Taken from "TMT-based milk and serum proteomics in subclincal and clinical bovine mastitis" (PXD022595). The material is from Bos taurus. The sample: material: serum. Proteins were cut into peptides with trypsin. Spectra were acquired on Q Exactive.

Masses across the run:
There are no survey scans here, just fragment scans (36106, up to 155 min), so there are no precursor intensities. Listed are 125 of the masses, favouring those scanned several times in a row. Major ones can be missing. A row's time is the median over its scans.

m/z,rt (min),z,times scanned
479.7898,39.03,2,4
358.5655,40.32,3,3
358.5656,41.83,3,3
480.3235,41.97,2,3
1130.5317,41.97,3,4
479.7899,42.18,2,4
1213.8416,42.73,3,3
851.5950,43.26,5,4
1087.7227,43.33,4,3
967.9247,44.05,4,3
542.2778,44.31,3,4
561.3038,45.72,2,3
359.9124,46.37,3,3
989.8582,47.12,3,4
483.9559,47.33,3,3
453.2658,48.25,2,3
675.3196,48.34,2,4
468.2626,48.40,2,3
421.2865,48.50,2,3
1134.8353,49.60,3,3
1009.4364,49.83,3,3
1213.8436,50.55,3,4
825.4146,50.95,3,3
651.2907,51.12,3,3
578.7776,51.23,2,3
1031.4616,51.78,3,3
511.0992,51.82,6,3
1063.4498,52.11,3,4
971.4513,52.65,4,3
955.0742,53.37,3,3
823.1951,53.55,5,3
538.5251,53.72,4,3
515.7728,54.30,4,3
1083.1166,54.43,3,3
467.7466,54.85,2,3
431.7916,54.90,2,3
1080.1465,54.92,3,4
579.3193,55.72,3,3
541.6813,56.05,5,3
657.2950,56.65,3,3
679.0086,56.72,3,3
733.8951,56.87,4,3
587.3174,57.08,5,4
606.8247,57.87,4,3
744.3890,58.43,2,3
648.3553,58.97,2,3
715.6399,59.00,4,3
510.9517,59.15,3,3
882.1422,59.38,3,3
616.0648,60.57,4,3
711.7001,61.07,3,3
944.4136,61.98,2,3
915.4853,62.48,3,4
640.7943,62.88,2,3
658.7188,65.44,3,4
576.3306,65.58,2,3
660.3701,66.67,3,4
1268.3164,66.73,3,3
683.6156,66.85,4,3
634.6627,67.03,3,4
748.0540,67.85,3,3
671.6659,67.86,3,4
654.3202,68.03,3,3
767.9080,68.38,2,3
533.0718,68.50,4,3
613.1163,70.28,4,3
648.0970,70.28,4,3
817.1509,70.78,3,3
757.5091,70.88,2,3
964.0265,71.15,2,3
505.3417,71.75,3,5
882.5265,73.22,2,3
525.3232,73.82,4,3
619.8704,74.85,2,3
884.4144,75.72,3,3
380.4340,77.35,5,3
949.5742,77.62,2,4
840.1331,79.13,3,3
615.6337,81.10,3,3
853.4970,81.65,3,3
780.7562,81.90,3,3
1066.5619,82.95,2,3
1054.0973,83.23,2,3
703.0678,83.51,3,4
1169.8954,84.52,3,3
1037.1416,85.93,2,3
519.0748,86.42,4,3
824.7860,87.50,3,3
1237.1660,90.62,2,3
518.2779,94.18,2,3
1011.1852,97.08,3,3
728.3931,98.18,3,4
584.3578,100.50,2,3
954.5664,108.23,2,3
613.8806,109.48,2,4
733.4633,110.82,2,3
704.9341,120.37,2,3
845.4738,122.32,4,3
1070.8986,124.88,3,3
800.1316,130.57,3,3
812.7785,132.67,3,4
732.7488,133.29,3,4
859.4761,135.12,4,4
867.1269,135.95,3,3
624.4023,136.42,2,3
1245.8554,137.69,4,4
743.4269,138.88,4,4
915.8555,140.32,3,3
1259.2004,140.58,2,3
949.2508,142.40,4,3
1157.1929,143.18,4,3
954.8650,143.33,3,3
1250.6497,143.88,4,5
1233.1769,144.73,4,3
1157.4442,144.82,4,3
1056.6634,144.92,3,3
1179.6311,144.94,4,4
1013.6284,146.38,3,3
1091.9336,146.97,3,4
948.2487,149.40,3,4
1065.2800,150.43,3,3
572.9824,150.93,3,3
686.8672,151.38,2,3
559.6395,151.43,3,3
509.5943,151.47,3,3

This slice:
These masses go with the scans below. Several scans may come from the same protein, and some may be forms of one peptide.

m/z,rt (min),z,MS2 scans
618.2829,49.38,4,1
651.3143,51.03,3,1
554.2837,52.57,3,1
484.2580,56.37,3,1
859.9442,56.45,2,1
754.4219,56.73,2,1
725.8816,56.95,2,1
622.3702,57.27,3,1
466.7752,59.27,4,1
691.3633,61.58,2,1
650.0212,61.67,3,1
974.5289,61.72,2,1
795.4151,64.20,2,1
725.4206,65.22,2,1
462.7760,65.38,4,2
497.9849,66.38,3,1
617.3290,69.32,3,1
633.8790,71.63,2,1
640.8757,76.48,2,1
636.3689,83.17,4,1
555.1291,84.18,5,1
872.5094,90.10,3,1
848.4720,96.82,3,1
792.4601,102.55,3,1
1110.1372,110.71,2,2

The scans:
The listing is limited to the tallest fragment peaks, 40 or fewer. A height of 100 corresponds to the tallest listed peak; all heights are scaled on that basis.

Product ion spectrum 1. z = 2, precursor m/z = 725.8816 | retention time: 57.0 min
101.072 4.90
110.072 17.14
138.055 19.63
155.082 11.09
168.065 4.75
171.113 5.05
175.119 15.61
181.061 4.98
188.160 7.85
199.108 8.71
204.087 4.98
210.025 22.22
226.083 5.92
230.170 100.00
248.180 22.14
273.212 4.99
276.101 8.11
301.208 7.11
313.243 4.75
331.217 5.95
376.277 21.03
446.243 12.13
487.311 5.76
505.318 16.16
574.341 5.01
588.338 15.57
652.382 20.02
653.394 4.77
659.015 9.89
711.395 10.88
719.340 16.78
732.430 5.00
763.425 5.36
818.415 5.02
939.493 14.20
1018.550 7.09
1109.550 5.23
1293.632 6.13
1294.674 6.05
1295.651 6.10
Top hit: (tmt)-TDASDVK(tmt)PC(cam)
Probability correct: 90%
Protein: Beta-2-glycoprotein 1 (APOH, P17690)
Peak labels: 230.170 cleaved tag, 276.101 y2, 331.217 b1, 446.243 b2, 588.338 b7(2+), 719.340 b5, 732.430 y4, 818.415 b6

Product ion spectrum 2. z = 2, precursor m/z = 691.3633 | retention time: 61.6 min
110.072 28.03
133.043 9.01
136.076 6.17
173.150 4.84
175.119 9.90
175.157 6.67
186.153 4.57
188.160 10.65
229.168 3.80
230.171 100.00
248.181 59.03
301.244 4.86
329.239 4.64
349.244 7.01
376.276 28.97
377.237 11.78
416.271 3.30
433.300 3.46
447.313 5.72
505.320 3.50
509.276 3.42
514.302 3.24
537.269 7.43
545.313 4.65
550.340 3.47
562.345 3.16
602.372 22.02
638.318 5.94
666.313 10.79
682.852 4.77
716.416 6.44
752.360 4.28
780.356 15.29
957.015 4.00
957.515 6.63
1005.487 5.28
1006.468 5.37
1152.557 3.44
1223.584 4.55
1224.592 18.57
Top hit: (tmt)-FC(cam)ENPEK(tmt)
Probability correct: 99%
Protein: Coagulation factor V (F5, Q28107)
Peak labels: 133.043 C(cam) immonium, 230.171 cleaved tag, 349.244 a1, 376.276 y1, 377.237 b1, 505.320 y2, 509.276 a2, 537.269 b2, 602.372 y3, 638.318 a3, 666.313 b3, 682.852 precursor-NH3(2+), 716.416 y4, 752.360 a4, 780.356 b4, 1005.487 y6

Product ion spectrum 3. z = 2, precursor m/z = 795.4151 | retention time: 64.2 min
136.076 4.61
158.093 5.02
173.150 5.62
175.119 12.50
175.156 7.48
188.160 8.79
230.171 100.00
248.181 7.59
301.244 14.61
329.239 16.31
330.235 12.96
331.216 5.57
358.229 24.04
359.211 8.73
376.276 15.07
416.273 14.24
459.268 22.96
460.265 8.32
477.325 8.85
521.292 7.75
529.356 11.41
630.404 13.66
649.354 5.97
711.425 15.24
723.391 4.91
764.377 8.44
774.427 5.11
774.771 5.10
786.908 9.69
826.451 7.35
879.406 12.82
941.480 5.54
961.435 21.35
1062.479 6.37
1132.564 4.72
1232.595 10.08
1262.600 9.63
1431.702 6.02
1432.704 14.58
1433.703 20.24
Top hit: (tmt)-QYQDDSFTK(tmt)
Probability correct: 99%
Protein: Coagulation factor V (F5, Q28107)
Peak labels: 136.076 Y immonium, 230.171 cleaved tag, 330.235 a1, 358.229 b1, 376.276 y1, 477.325 y2, 521.292 b2, 649.354 b3, 711.425 y4, 764.377 b4, 786.908 precursor-NH3(2+), 826.451 y5, 879.406 b5, 941.480 y6, 1232.595 y8

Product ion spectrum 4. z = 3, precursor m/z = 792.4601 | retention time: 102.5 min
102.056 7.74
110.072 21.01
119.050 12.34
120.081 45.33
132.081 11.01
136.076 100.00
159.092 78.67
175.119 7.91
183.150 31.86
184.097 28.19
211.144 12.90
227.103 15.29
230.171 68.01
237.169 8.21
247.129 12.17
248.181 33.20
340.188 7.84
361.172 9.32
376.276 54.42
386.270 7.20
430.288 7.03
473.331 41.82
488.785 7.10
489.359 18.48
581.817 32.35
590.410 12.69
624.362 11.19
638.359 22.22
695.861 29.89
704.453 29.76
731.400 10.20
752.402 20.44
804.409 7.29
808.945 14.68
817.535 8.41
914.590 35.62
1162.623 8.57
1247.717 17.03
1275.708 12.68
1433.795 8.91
Top hit: (tmt)-RFTC(cam)PLTGLWPINTLK(tmt)
Probability correct: 99%
Protein: Beta-2-glycoprotein 1 (APOH, P17690)
Peak labels: 120.081 F immonium, 159.092 W immonium, 183.150 PL-CO internal, 211.144 PL internal, 230.171 cleaved tag, 376.276 y1, 386.270 b1, 489.359 y2, 581.817 b8(2+), 590.410 y3, 638.359 b9(2+), 704.453 y4, 731.400 b10(2+), 817.535 y5, 914.590 y6, 1162.623 b8, 1247.717 a9, 1275.708 b9

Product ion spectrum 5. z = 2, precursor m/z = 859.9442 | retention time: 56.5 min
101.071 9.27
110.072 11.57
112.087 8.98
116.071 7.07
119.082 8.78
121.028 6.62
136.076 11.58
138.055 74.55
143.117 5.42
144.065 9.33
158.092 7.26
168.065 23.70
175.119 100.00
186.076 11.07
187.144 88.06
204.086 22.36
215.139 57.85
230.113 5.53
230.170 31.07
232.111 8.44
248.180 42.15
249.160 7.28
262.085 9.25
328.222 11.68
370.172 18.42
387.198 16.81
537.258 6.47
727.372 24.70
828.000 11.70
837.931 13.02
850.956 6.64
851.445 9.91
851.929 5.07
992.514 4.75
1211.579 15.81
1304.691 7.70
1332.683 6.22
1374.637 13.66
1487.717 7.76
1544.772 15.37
Top hit: TIIYGSSNRPSGVPDR
Probability correct: 90%
Protein: Ig lamda chain variable region (A0A6B9SBM1)
Peak labels: 112.087 R-NH3 immonium, 136.076 Y immonium, 158.092 y1-NH3, 175.119 y1, 187.144 a2, 215.139 b2, 328.222 b3, 370.172 y3-NH3, 387.198 y3, 727.372 y7, 992.514 b9, 1211.579 y12-NH3, 1304.691 a13, 1332.683 b13, 1374.637 y13-NH3, 1487.717 y14-NH3, 1544.772 b15

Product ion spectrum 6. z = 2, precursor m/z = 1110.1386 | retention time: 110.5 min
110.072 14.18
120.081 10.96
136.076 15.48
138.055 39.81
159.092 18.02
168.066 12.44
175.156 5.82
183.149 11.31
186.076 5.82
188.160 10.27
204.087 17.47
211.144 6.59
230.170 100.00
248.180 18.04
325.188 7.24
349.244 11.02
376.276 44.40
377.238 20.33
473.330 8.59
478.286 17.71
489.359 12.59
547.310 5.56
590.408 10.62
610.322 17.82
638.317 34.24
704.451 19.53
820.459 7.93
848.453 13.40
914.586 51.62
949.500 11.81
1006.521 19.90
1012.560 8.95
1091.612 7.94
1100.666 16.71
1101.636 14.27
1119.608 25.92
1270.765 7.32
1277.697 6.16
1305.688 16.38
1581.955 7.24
Relative to scan 4, this peptide measures about 156.10 Da lighter. The peaks in common include that scan's y1, y2, y3, y4 and y6. Moved by the same mass: that scan's b8 to 1006.521 (b7 here), b9 to 1119.608 (b8 here).
Top hit: (tmt)-FTC(cam)PLTGLWPINTLK(tmt)
Probability correct: 99%
Protein: Beta-2-glycoprotein 1 (APOH, P17690)
Peak labels: 120.081 F immonium, 159.092 W immonium, 183.149 PL-CO internal, 211.144 PL internal, 230.170 cleaved tag, 325.188 PIN internal, 349.244 a1, 376.276 y1, 377.238 b1, 478.286 b2, 489.359 y2, 590.408 y3, 610.322 a3, 638.317 b3, 704.451 y4, 820.459 a5, 848.453 b5, 914.586 y6, 949.500 b6, 1006.521 b7, 1091.612 a8, 1100.666 y7, 1119.608 b8, 1270.765 y9, 1277.697 a9, 1305.688 b9, 1581.955 y12

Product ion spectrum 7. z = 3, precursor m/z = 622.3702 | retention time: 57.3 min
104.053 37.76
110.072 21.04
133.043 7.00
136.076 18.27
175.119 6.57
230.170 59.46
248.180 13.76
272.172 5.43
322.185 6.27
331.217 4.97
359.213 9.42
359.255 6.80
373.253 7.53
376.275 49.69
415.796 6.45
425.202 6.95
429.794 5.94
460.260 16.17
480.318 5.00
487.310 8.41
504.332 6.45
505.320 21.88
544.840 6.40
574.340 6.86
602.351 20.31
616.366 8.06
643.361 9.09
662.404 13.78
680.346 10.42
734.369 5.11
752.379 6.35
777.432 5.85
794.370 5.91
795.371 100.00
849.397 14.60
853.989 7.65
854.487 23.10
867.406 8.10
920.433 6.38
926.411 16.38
Top hit: (tmt)-K(tmt)GTLTEDGTQK(tmt)
Probability correct: 99%
Protein: Coagulation factor V (F5, Q28107)
Peak labels: 230.170 cleaved tag, 373.253 b3(2+), 376.275 y1, 429.794 b4(2+), 480.318 b5(2+), 487.310 y2-NH3, 504.332 y2, 544.840 b6(2+), 602.351 b7(2+), 616.366 precursor-H2O(3+), 662.404 y4, 777.432 y5

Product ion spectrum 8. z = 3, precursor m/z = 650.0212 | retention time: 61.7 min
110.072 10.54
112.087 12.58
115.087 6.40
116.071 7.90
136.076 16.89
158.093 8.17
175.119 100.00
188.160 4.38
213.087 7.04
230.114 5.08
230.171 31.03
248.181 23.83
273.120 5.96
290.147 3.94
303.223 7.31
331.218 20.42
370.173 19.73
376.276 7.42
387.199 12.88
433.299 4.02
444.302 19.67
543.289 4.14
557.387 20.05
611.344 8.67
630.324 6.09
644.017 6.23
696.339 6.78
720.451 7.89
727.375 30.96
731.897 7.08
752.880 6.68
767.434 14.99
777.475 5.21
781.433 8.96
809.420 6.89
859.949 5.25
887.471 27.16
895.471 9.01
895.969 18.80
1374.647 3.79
Relative to scan 5, this peptide measures about 229.17 Da heavier. Shared peaks include that scan's y1, y3 and y7. Moved by the same mass: scan 5's b2 to 444.302, b3 to 557.387.
Top hit: (tmt)-TIIYGSSNRPSGVPDR
Probability correct: 70%
Alternatives: (tmt)-TIIYSGNSRPSGVPDR, 30%
The evidence is split between these peptides.
Protein: Ig lamda chain variable region (A0A6B9SBM1), if the peptide is right
Peak labels under the best match: 112.087 R-NH3 immonium, 136.076 Y immonium, 158.093 y1-NH3, 175.119 y1, 213.087 PD internal, 230.171 cleaved tag, 273.120 y2-NH3, 290.147 y2, 303.223 a1, 331.218 b1, 370.173 y3-NH3, 387.199 y3, 444.302 b2, 543.289 y5, 557.387 b3, 611.344 b9(2+), 630.324 y6, 644.017 precursor-H2O(3+), 696.339 y13(2+), 720.451 b4, 727.375 y7, 731.897 b12(2+), 752.880 y14(2+), 777.475 b5, 781.433 b13(2+), 809.420 y15(2+), 887.471 b15(2+), 1374.647 y13-NH3

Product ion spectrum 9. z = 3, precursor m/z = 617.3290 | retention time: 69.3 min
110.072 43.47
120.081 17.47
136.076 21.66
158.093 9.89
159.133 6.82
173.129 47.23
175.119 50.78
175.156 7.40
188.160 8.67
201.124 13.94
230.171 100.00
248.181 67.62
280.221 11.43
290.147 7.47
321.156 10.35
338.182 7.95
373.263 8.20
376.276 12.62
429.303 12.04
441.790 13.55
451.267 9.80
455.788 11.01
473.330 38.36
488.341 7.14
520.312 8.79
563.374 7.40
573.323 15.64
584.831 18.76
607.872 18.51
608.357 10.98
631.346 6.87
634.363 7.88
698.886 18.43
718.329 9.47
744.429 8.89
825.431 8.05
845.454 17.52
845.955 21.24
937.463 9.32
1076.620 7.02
Top hit: no peptide assigned

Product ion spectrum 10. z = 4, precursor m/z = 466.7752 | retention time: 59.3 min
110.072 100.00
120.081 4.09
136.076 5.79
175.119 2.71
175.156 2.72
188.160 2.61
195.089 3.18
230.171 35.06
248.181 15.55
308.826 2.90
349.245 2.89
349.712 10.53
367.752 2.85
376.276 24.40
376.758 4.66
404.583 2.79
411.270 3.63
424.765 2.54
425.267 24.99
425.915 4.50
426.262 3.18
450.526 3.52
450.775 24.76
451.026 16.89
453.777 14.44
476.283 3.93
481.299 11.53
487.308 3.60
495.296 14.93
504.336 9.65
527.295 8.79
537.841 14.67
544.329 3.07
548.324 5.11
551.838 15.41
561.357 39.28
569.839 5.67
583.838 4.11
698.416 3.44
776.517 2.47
Top hit: (tmt)-FK(tmt)N(deam)GM(ox)LHGQK(tmt)
Probability correct: 98%
Protein: Beta-2-glycoprotein 1 (APOH, P17690)
Peak labels: 110.072 H immonium, 120.081 F immonium, 195.089 HG internal, 230.171 cleaved tag, 349.245 a1, 349.712 y4(2+), 367.752 b2(2+), 376.276 y1, 425.267 b3(2+), 450.775 precursor-CH4SO(4+), 451.026 precursor-CH4SO(4+) isotope, 453.777 b4(2+), 487.308 y2-NH3, 504.336 y2, 527.295 b5(2+), 544.329 y3-NH3, 561.357 y3, 583.838 b6(2+), 698.416 y4

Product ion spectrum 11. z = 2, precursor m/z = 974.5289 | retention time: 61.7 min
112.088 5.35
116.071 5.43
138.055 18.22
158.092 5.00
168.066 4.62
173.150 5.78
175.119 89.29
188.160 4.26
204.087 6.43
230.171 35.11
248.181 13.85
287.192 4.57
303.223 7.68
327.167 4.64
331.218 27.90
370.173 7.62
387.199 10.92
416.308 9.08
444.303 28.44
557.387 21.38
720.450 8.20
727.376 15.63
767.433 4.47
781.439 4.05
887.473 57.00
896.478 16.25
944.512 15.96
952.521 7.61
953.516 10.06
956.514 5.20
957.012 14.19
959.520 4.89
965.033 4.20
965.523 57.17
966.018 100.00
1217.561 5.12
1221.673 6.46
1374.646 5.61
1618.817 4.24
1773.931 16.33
Top hit: (tmt)-TIIYSGNSRPSGVPDR
Probability correct: 85%
Alternatives: anything else, 15%
Peak labels: 112.088 R-NH3 immonium, 158.092 y1-NH3, 175.119 y1, 230.171 cleaved tag, 303.223 a1, 331.218 b1, 370.173 y3-NH3, 387.199 y3, 416.308 a2, 444.303 b2, 557.387 b3, 720.450 b4, 727.376 y7, 781.439 b13(2+), 887.473 b15(2+), 965.523 precursor-H2O(2+), 966.018 precursor-NH3(2+), 1221.673 b9, 1374.646 y13-NH3, 1773.931 b15

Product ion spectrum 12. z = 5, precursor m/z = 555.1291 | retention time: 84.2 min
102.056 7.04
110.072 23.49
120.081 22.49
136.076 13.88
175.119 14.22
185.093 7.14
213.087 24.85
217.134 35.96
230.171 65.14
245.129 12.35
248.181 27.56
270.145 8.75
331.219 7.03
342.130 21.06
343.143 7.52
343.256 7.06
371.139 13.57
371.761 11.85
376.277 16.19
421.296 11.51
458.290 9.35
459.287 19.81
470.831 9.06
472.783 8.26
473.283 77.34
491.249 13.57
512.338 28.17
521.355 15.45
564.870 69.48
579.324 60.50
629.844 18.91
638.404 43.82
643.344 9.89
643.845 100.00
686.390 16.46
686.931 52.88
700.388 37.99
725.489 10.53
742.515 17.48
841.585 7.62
Top hit: (tmt)-TC(cam)PK(tmt)PDELPFSTVVPLK(tmt)R
Probability correct: 99%
Protein: Beta-2-glycoprotein 1 (APOH, P17690)
Peak labels: 102.056 E immonium, 120.081 F immonium, 175.119 y1, 185.093 PD-CO internal, 213.087 PD internal, 217.134 PF-CO internal, 230.171 cleaved tag, 245.129 PF internal, 331.219 b1, 342.130 PDE internal, 371.761 y4(2+), 421.296 y5(2+), 458.290 y10(3+), 470.831 y6(2+), 473.283 b4(2+), 491.249 b2, 521.355 y7(2+), 564.870 y8(2+), 579.324 b6(2+), 638.404 y9(2+), 643.845 b7(2+), 686.931 y10(2+), 700.388 b8(2+), 725.489 y4-NH3, 742.515 y4, 841.585 y5

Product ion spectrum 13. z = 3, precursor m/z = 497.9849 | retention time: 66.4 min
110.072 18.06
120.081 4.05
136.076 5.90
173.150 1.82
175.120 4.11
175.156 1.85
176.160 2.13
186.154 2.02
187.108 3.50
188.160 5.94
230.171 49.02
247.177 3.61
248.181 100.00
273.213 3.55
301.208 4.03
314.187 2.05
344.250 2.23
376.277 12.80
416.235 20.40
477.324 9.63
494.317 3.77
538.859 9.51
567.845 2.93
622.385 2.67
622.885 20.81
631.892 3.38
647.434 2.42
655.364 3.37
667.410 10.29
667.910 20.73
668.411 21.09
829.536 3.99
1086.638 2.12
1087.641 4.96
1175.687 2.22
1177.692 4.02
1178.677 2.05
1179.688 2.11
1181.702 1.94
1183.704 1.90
Top hit: (tmt)-AK(tmt)ESLQ(deam)K(tmt)
Probability correct: 30%
Alternatives: (tmt)-AK(tmt)ESLQK(tmt) via the M+1 peak, 10%; anything else, 60%
Deamidation and a 13C precursor both add about 1 Da.
Protein: TRAF3 interacting protein 3 (TRAF3IP3, F6RMH4), if the peptide is right
Peak labels under the best match: 230.171 cleaved tag, 273.213 a1, 301.208 b1, 376.277 y1, 494.317 b5(2+)

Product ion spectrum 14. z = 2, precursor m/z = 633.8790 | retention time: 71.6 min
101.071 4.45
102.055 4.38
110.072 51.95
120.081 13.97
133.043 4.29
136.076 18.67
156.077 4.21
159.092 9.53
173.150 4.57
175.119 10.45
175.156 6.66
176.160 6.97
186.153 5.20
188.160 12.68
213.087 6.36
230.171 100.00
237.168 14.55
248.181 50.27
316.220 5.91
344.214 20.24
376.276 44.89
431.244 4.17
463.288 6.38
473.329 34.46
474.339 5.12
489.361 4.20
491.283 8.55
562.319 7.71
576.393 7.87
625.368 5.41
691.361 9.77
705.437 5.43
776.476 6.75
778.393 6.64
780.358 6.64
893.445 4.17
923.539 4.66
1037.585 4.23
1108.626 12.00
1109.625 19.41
Top hit: (tmt)-NFAESLK(tmt)
Probability correct: 99%
Protein: Coagulation factor V (F5, Q28107)
Peak labels: 102.055 E immonium, 120.081 F immonium, 230.171 cleaved tag, 316.220 a1, 344.214 b1, 376.276 y1, 463.288 a2, 489.361 y2, 491.283 b2, 562.319 b3, 576.393 y3, 625.368 precursor-NH3(2+), 691.361 b4, 705.437 y4, 776.476 y5, 778.393 b5, 923.539 y6

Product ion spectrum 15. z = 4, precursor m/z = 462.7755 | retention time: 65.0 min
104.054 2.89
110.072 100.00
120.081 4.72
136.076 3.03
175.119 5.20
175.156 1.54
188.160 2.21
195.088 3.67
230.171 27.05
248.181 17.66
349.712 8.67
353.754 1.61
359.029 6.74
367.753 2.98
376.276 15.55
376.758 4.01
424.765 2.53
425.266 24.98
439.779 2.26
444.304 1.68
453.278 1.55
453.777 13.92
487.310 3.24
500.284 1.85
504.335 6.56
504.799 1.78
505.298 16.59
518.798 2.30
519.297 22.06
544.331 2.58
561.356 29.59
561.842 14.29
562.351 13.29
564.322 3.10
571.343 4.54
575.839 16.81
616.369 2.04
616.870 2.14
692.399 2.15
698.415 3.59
Against scan 10, the neutral mass is about 16.00 Da lighter. Recurring here: scan 10's b2(2+), b3(2+), b4(2+), y1, y2, y3, y4 and y4(2+). Moved by the same mass, divided by the ion's charge: that scan's b5(2+) to 519.297, b6(2+) to 575.839.
Top hit: (tmt)-FK(tmt)N(deam)GMLHGQK(tmt)
Probability correct: 99%
Protein: Beta-2-glycoprotein 1 (APOH, P17690)
Peak labels: 104.054 M immonium, 110.072 H immonium, 120.081 F immonium, 195.088 HG internal, 230.171 cleaved tag, 349.712 y4(2+), 367.753 b2(2+), 376.276 y1, 425.266 b3(2+), 453.777 b4(2+), 487.310 y2-NH3, 500.284 y7(2+), 504.335 y2, 519.297 b5(2+), 544.331 y3-NH3, 561.356 y3, 575.839 b6(2+), 698.415 y4

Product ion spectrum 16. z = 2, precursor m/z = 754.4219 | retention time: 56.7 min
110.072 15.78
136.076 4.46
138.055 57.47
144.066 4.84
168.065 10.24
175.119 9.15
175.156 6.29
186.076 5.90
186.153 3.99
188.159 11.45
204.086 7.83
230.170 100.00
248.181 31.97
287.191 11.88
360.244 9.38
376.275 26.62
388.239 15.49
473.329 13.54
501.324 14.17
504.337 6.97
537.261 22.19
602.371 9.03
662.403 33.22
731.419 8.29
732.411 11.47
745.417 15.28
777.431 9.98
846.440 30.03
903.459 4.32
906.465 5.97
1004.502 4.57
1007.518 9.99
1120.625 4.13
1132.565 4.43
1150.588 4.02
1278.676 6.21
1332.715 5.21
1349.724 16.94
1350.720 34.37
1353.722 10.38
Relative to scan 7, the neutral mass is about 357.26 Da lighter. The peaks in common include scan 7's y1, y2, y4 and y5.
Top hit: (tmt)-GTLTEDGTQK(tmt)
Probability correct: 99%
Protein: Coagulation factor V (F5, Q28107)
Peak labels: 230.170 cleaved tag, 287.191 b1, 360.244 a2, 376.275 y1, 388.239 b2, 473.329 a3, 501.324 b3, 504.337 y2, 602.371 b4, 662.403 y4, 731.419 b5, 745.417 precursor-H2O(2+), 777.431 y5, 846.440 b6, 903.459 b7, 906.465 y6, 1004.502 b8, 1007.518 y7, 1132.565 b9

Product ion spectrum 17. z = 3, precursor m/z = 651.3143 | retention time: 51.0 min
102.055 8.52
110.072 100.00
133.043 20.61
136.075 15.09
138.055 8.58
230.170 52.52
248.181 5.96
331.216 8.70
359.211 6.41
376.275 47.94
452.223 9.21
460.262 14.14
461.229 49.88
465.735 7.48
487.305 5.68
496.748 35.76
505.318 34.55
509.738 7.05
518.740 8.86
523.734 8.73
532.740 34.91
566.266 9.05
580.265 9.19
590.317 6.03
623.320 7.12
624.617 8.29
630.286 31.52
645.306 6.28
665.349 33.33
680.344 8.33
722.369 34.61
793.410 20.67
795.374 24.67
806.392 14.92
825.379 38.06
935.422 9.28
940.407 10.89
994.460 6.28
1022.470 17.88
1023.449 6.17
Top hit: (tmt)-TC(cam)VTDESHAGC(cam)EK(tmt)
Probability correct: 75%
Alternatives: anything else, 25%
Peak labels: 102.055 E immonium, 110.072 H immonium, 133.043 C(cam) immonium, 230.170 cleaved tag, 331.216 b1, 376.275 y1, 465.735 y6(2+), 487.305 y2-H2O, 505.318 y2, 580.265 b8(2+), 590.317 b3, 645.306 precursor-H2O(3+), 665.349 y3, 722.369 y4, 793.410 y5, 806.392 b5, 935.422 b6, 1022.470 b7

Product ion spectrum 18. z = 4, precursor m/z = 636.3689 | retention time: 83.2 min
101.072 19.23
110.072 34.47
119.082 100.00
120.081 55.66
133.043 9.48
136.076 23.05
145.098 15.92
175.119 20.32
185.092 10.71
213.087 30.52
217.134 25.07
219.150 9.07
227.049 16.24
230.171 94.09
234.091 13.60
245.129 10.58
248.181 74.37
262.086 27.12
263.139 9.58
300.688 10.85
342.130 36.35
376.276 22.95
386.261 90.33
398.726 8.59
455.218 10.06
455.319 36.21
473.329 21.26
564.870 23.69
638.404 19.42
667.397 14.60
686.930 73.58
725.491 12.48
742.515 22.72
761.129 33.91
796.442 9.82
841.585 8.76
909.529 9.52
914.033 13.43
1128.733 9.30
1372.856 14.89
Compared with scan 12, this peptide measures about 229.16 Da lighter. Shared peaks include that scan's y1, y4, y5, y8(2+), y9(2+) and y10(2+). Moved by the same mass: that scan's b2 to 262.086.
Top hit: TC(cam)PK(tmt)PDELPFSTVVPLK(tmt)R
Probability correct: 90%
Protein: Beta-2-glycoprotein 1 (APOH, P17690)
Peak labels: 120.081 F immonium, 133.043 C(cam) immonium, 175.119 y1, 230.171 cleaved tag, 234.091 a2, 262.086 b2, 342.130 PDE internal, 455.218 PDEL internal, 564.870 y8(2+), 638.404 y9(2+), 667.397 PK(tmt)PD internal, 686.930 y10(2+), 725.491 y4-NH3, 742.515 y4, 761.129 y16(3+), 796.442 PK(tmt)PDE internal, 841.585 y5, 909.529 PK(tmt)PDEL internal, 914.033 y14(2+), 1128.733 y8, 1372.856 y10

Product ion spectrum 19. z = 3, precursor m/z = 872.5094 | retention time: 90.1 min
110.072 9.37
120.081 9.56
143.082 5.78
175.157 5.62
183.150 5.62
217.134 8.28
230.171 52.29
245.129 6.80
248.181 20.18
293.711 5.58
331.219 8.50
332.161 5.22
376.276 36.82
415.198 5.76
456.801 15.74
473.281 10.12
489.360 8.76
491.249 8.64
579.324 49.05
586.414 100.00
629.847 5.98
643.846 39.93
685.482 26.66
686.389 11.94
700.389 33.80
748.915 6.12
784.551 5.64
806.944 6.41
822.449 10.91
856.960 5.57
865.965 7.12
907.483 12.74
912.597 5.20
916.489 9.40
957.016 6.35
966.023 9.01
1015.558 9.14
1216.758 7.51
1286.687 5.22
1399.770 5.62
Compared with scan 12, this peptide measures about 156.10 Da lighter. The peaks in common include that scan's b1, b2, b4(2+), b6(2+), b7(2+) and b8(2+). Shifted by that mass, divided by the ion's charge: that scan's y4 to 586.414 (y3 here), y4(2+) to 293.711 (y3(2+) here), y5 to 685.482 (y4 here).
Top hit: (tmt)-TC(cam)PK(tmt)PDELPFSTVVPLK(tmt)
Probability correct: 99%
Protein: Beta-2-glycoprotein 1 (APOH, P17690)
Peak labels: 120.081 F immonium, 217.134 PF-CO internal, 230.171 cleaved tag, 245.129 PF internal, 293.711 y3(2+), 331.219 b1, 332.161 PFS internal, 376.276 y1, 473.281 b4(2+), 489.360 y2, 491.249 b2, 579.324 b6(2+), 586.414 y3, 643.846 b7(2+), 685.482 y4, 700.389 b8(2+), 748.915 b9(2+), 784.551 y5, 822.449 b10(2+), 856.960 b11-H2O(2+), 865.965 b11(2+), 907.483 b12-H2O(2+), 916.489 b12(2+), 957.016 b13-H2O(2+), 966.023 b13(2+), 1015.558 b14(2+), 1216.758 y9, 1286.687 b7, 1399.770 b8

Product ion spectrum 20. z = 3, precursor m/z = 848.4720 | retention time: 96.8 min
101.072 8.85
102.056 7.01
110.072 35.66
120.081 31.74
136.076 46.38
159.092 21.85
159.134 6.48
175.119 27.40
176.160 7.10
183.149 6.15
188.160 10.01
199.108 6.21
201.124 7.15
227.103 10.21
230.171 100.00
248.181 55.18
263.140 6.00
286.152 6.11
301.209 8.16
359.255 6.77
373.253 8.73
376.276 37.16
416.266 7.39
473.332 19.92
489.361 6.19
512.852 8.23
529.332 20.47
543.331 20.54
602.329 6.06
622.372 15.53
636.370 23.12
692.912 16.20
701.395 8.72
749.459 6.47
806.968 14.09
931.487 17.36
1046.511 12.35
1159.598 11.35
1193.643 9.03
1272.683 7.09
Top hit: (tmt)-ASK(tmt)PGWWLLDTEVGEIQR
Probability correct: 99%
Protein: Coagulation factor V (F5, Q28107)
Peak labels: 101.072 Q immonium, 102.056 E immonium, 159.092 W immonium, 175.119 y1, 230.171 cleaved tag, 286.152 y2-NH3, 301.209 b1, 373.253 b3(2+), 416.266 y3, 543.331 b6(2+), 602.329 y5, 636.370 b7(2+), 692.912 b8(2+), 701.395 y6, 749.459 b9(2+), 806.968 b10(2+), 931.487 y8, 1046.511 y9, 1159.598 y10, 1272.683 y11

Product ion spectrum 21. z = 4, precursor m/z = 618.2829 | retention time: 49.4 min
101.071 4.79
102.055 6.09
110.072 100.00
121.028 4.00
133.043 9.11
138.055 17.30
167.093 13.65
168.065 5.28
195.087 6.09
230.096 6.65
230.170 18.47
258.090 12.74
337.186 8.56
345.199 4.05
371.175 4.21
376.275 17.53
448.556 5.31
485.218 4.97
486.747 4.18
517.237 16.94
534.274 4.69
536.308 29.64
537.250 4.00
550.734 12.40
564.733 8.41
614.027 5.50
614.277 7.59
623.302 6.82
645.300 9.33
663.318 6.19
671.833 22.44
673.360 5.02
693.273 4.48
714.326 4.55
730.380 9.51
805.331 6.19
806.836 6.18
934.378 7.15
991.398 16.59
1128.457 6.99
Top hit: (tmt)-DGDQC(cam)EGHPC(cam)LNQGHC(cam)K(tmt)
Probability correct: 99%
Protein: Coagulation factor X (F10, P00743)
Peak labels: 101.071 Q immonium, 102.055 E immonium, 110.072 H immonium, 133.043 C(cam) immonium, 167.093 GH-CO internal, 195.087 GH internal, 230.096 PC(cam)-CO internal, 230.170 cleaved tag, 258.090 PC(cam) internal, 337.186 y3(2+), 345.199 b1, 371.175 PC(cam)L internal, 376.275 y1, 485.218 PC(cam)LN internal, 486.747 y6(2+), 517.237 b3, 536.308 y2, 564.733 b8(2+), 614.027 precursor-NH3(4+), 614.277 precursor-NH3(4+) isotope, 623.302 y8(2+), 645.300 b4, 663.318 y9-NH3(2+), 671.833 y9(2+), 673.360 y3, 693.273 b10(2+), 730.380 y4, 805.331 b5, 806.836 b12(2+), 934.378 b6, 991.398 b7, 1128.457 b8

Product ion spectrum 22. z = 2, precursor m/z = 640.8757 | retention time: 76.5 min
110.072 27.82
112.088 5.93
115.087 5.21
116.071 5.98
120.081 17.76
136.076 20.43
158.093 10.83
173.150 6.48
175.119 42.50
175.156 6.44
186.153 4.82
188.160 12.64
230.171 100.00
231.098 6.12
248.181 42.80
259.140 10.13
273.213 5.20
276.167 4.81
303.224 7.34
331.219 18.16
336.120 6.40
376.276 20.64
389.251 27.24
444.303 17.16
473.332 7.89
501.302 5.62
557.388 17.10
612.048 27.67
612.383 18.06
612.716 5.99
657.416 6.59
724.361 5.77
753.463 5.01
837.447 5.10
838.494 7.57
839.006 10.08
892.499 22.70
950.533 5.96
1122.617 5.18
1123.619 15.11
Top hit: (tmt)-TLIYGDLTR
Probability correct: 75%
Alternatives: anything else, 25%
Peak labels: 112.088 R-NH3 immonium, 136.076 Y immonium, 158.093 y1-NH3, 175.119 y1, 230.171 cleaved tag, 259.140 y2-NH3, 276.167 y2, 303.224 a1, 331.219 b1, 336.120 YGD internal, 389.251 y3, 444.303 b2, 557.388 b3, 724.361 y6, 837.447 y7, 892.499 b6, 950.533 y8

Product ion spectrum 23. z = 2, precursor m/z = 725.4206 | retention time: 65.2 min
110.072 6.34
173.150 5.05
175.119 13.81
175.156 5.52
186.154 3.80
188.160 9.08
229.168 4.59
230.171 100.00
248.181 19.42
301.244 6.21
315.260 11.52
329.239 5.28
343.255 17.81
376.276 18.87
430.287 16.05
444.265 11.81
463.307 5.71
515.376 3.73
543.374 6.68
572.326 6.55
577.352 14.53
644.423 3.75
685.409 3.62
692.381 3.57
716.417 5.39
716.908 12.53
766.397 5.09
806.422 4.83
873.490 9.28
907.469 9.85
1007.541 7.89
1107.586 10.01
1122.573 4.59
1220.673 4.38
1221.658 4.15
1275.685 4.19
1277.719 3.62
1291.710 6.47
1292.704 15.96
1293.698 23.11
Top hit: (tmt)-LSITNDNSK(tmt)
Probability correct: 75%
Alternatives: anything else, 25%
Peak labels: 230.171 cleaved tag, 315.260 a1, 343.255 b1, 376.276 y1, 430.287 b2, 463.307 y2, 515.376 a3, 543.374 b3, 577.352 y3, 644.423 b4, 692.381 y4, 716.417 precursor-H2O(2+), 716.908 precursor-NH3(2+), 806.422 y5, 873.490 b6, 907.469 y6, 1107.586 y8

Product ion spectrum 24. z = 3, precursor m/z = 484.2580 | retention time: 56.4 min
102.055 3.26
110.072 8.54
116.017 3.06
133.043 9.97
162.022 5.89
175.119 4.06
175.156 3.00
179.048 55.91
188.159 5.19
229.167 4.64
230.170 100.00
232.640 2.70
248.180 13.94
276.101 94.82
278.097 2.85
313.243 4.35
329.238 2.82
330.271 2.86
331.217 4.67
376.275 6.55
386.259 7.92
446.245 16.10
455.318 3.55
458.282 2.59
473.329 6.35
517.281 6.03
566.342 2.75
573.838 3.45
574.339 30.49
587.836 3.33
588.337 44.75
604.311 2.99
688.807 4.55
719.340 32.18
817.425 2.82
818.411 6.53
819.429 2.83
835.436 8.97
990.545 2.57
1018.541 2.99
The same neutral mass as scan 1, in a different charge state. The peaks in common include scan 1's b1, b2, b5, b6, b7(2+) and y2.
Top hit: (tmt)-TDASDVK(tmt)PC(cam)
Probability correct: 99%
Protein: Beta-2-glycoprotein 1 (APOH, P17690)
Peak labels: 133.043 C(cam) immonium, 179.048 y1, 230.170 cleaved tag, 276.101 y2, 331.217 b1, 446.245 b2, 455.318 K(tmt)P internal, 517.281 b3, 588.337 b7(2+), 604.311 b4, 719.340 b5, 818.411 b6

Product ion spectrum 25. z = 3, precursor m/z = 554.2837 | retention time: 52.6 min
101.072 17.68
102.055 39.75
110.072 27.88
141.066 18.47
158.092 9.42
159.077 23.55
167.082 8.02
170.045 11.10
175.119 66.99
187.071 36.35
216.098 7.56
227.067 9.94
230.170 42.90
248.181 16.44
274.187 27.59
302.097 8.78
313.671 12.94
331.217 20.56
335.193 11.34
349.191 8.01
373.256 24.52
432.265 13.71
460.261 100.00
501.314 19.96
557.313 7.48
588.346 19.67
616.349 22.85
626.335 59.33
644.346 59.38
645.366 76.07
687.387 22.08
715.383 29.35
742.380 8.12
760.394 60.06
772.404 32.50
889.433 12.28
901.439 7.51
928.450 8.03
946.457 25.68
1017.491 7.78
Top hit: (tmt)-TEPSAGEDGSQVVR
Probability correct: 99%
Protein: Coagulation factor X (F10, P00743)
Peak labels: 101.072 Q immonium, 102.055 E immonium, 141.066 SA-H2O internal, 158.092 y1-NH3, 159.077 SA internal, 175.119 y1, 187.071 GE internal, 216.098 SQ internal, 230.170 cleaved tag, 274.187 y2, 302.097 GED internal, 331.217 b1, 373.256 y3, 432.265 a2, 460.261 b2, 501.314 y4, 557.313 b3, 588.346 y5, 616.349 a4, 626.335 b4-H2O, 644.346 b4, 645.366 y6, 687.387 a5, 715.383 b5, 742.380 y7-H2O, 760.394 y7, 772.404 b6, 889.433 y8, 901.439 b7, 928.450 y9-H2O, 946.457 y9, 1017.491 y10

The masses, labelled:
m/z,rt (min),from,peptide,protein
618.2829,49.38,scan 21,(tmt)-DGDQC(cam)EGHPC(cam)LNQGHC(cam)K(tmt),F10
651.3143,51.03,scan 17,(tmt)-TC(cam)VTDESHAGC(cam)EK(tmt) (uncertain),-
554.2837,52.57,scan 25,(tmt)-TEPSAGEDGSQVVR,F10
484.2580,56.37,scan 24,(tmt)-TDASDVK(tmt)PC(cam),APOH
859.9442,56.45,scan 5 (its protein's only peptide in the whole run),TIIYGSSNRPSGVPDR,Ig lamda chain variable region (A0A6B9SBM1) (rests on one peptide)
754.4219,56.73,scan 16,(tmt)-GTLTEDGTQK(tmt),F5
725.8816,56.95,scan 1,(tmt)-TDASDVK(tmt)PC(cam),APOH
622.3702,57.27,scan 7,(tmt)-K(tmt)GTLTEDGTQK(tmt),F5
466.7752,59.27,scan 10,(tmt)-FK(tmt)N(deam)GM(ox)LHGQK(tmt),APOH
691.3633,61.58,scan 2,(tmt)-FC(cam)ENPEK(tmt),F5
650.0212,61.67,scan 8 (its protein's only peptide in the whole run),(tmt)-TIIYGSSNRPSGVPDR (uncertain),"Ig lamda chain variable region (A0A6B9SBM1), if the peptide is right (rests on one peptide)"
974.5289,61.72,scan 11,(tmt)-TIIYSGNSRPSGVPDR,-
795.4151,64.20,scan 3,(tmt)-QYQDDSFTK(tmt),F5
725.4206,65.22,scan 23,(tmt)-LSITNDNSK(tmt) (uncertain),-
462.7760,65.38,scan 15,(tmt)-FK(tmt)N(deam)GMLHGQK(tmt),APOH
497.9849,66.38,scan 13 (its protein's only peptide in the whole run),(tmt)-AK(tmt)ESLQ(deam)K(tmt) (only a guess),"TRAF3IP3, if the peptide is right (rests on one peptide)"
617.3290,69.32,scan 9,unassigned,-
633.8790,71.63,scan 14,(tmt)-NFAESLK(tmt),F5
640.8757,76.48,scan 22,(tmt)-TLIYGDLTR (uncertain),-
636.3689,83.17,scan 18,TC(cam)PK(tmt)PDELPFSTVVPLK(tmt)R,APOH
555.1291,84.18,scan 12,(tmt)-TC(cam)PK(tmt)PDELPFSTVVPLK(tmt)R,APOH
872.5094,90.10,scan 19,(tmt)-TC(cam)PK(tmt)PDELPFSTVVPLK(tmt),APOH
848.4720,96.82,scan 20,(tmt)-ASK(tmt)PGWWLLDTEVGEIQR,F5
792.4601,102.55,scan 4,(tmt)-RFTC(cam)PLTGLWPINTLK(tmt),APOH
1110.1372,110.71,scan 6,(tmt)-FTC(cam)PLTGLWPINTLK(tmt),APOH

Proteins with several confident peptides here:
- Scans 1, 4, 6, 10, 12, 15, 18, 19 and 24: 6 peptides of Beta-2-glycoprotein 1 (APOH, P17690). These scans cover residues 22-39, 63-78, 286-295 and 337-345 of its 345 residues.
- Scans 2, 3, 7, 14, 16 and 20: 6 peptides of Coagulation factor V (F5, Q28107). These scans cover residues 195-205, 398-406, 565-571, 794-800 and 1863-1880 of its 2211 residues.
- Scans 21 and 25: 2 peptides of Coagulation factor X (F10, P00743). These scans cover residues 86-102 and 220-233 of its 492 residues.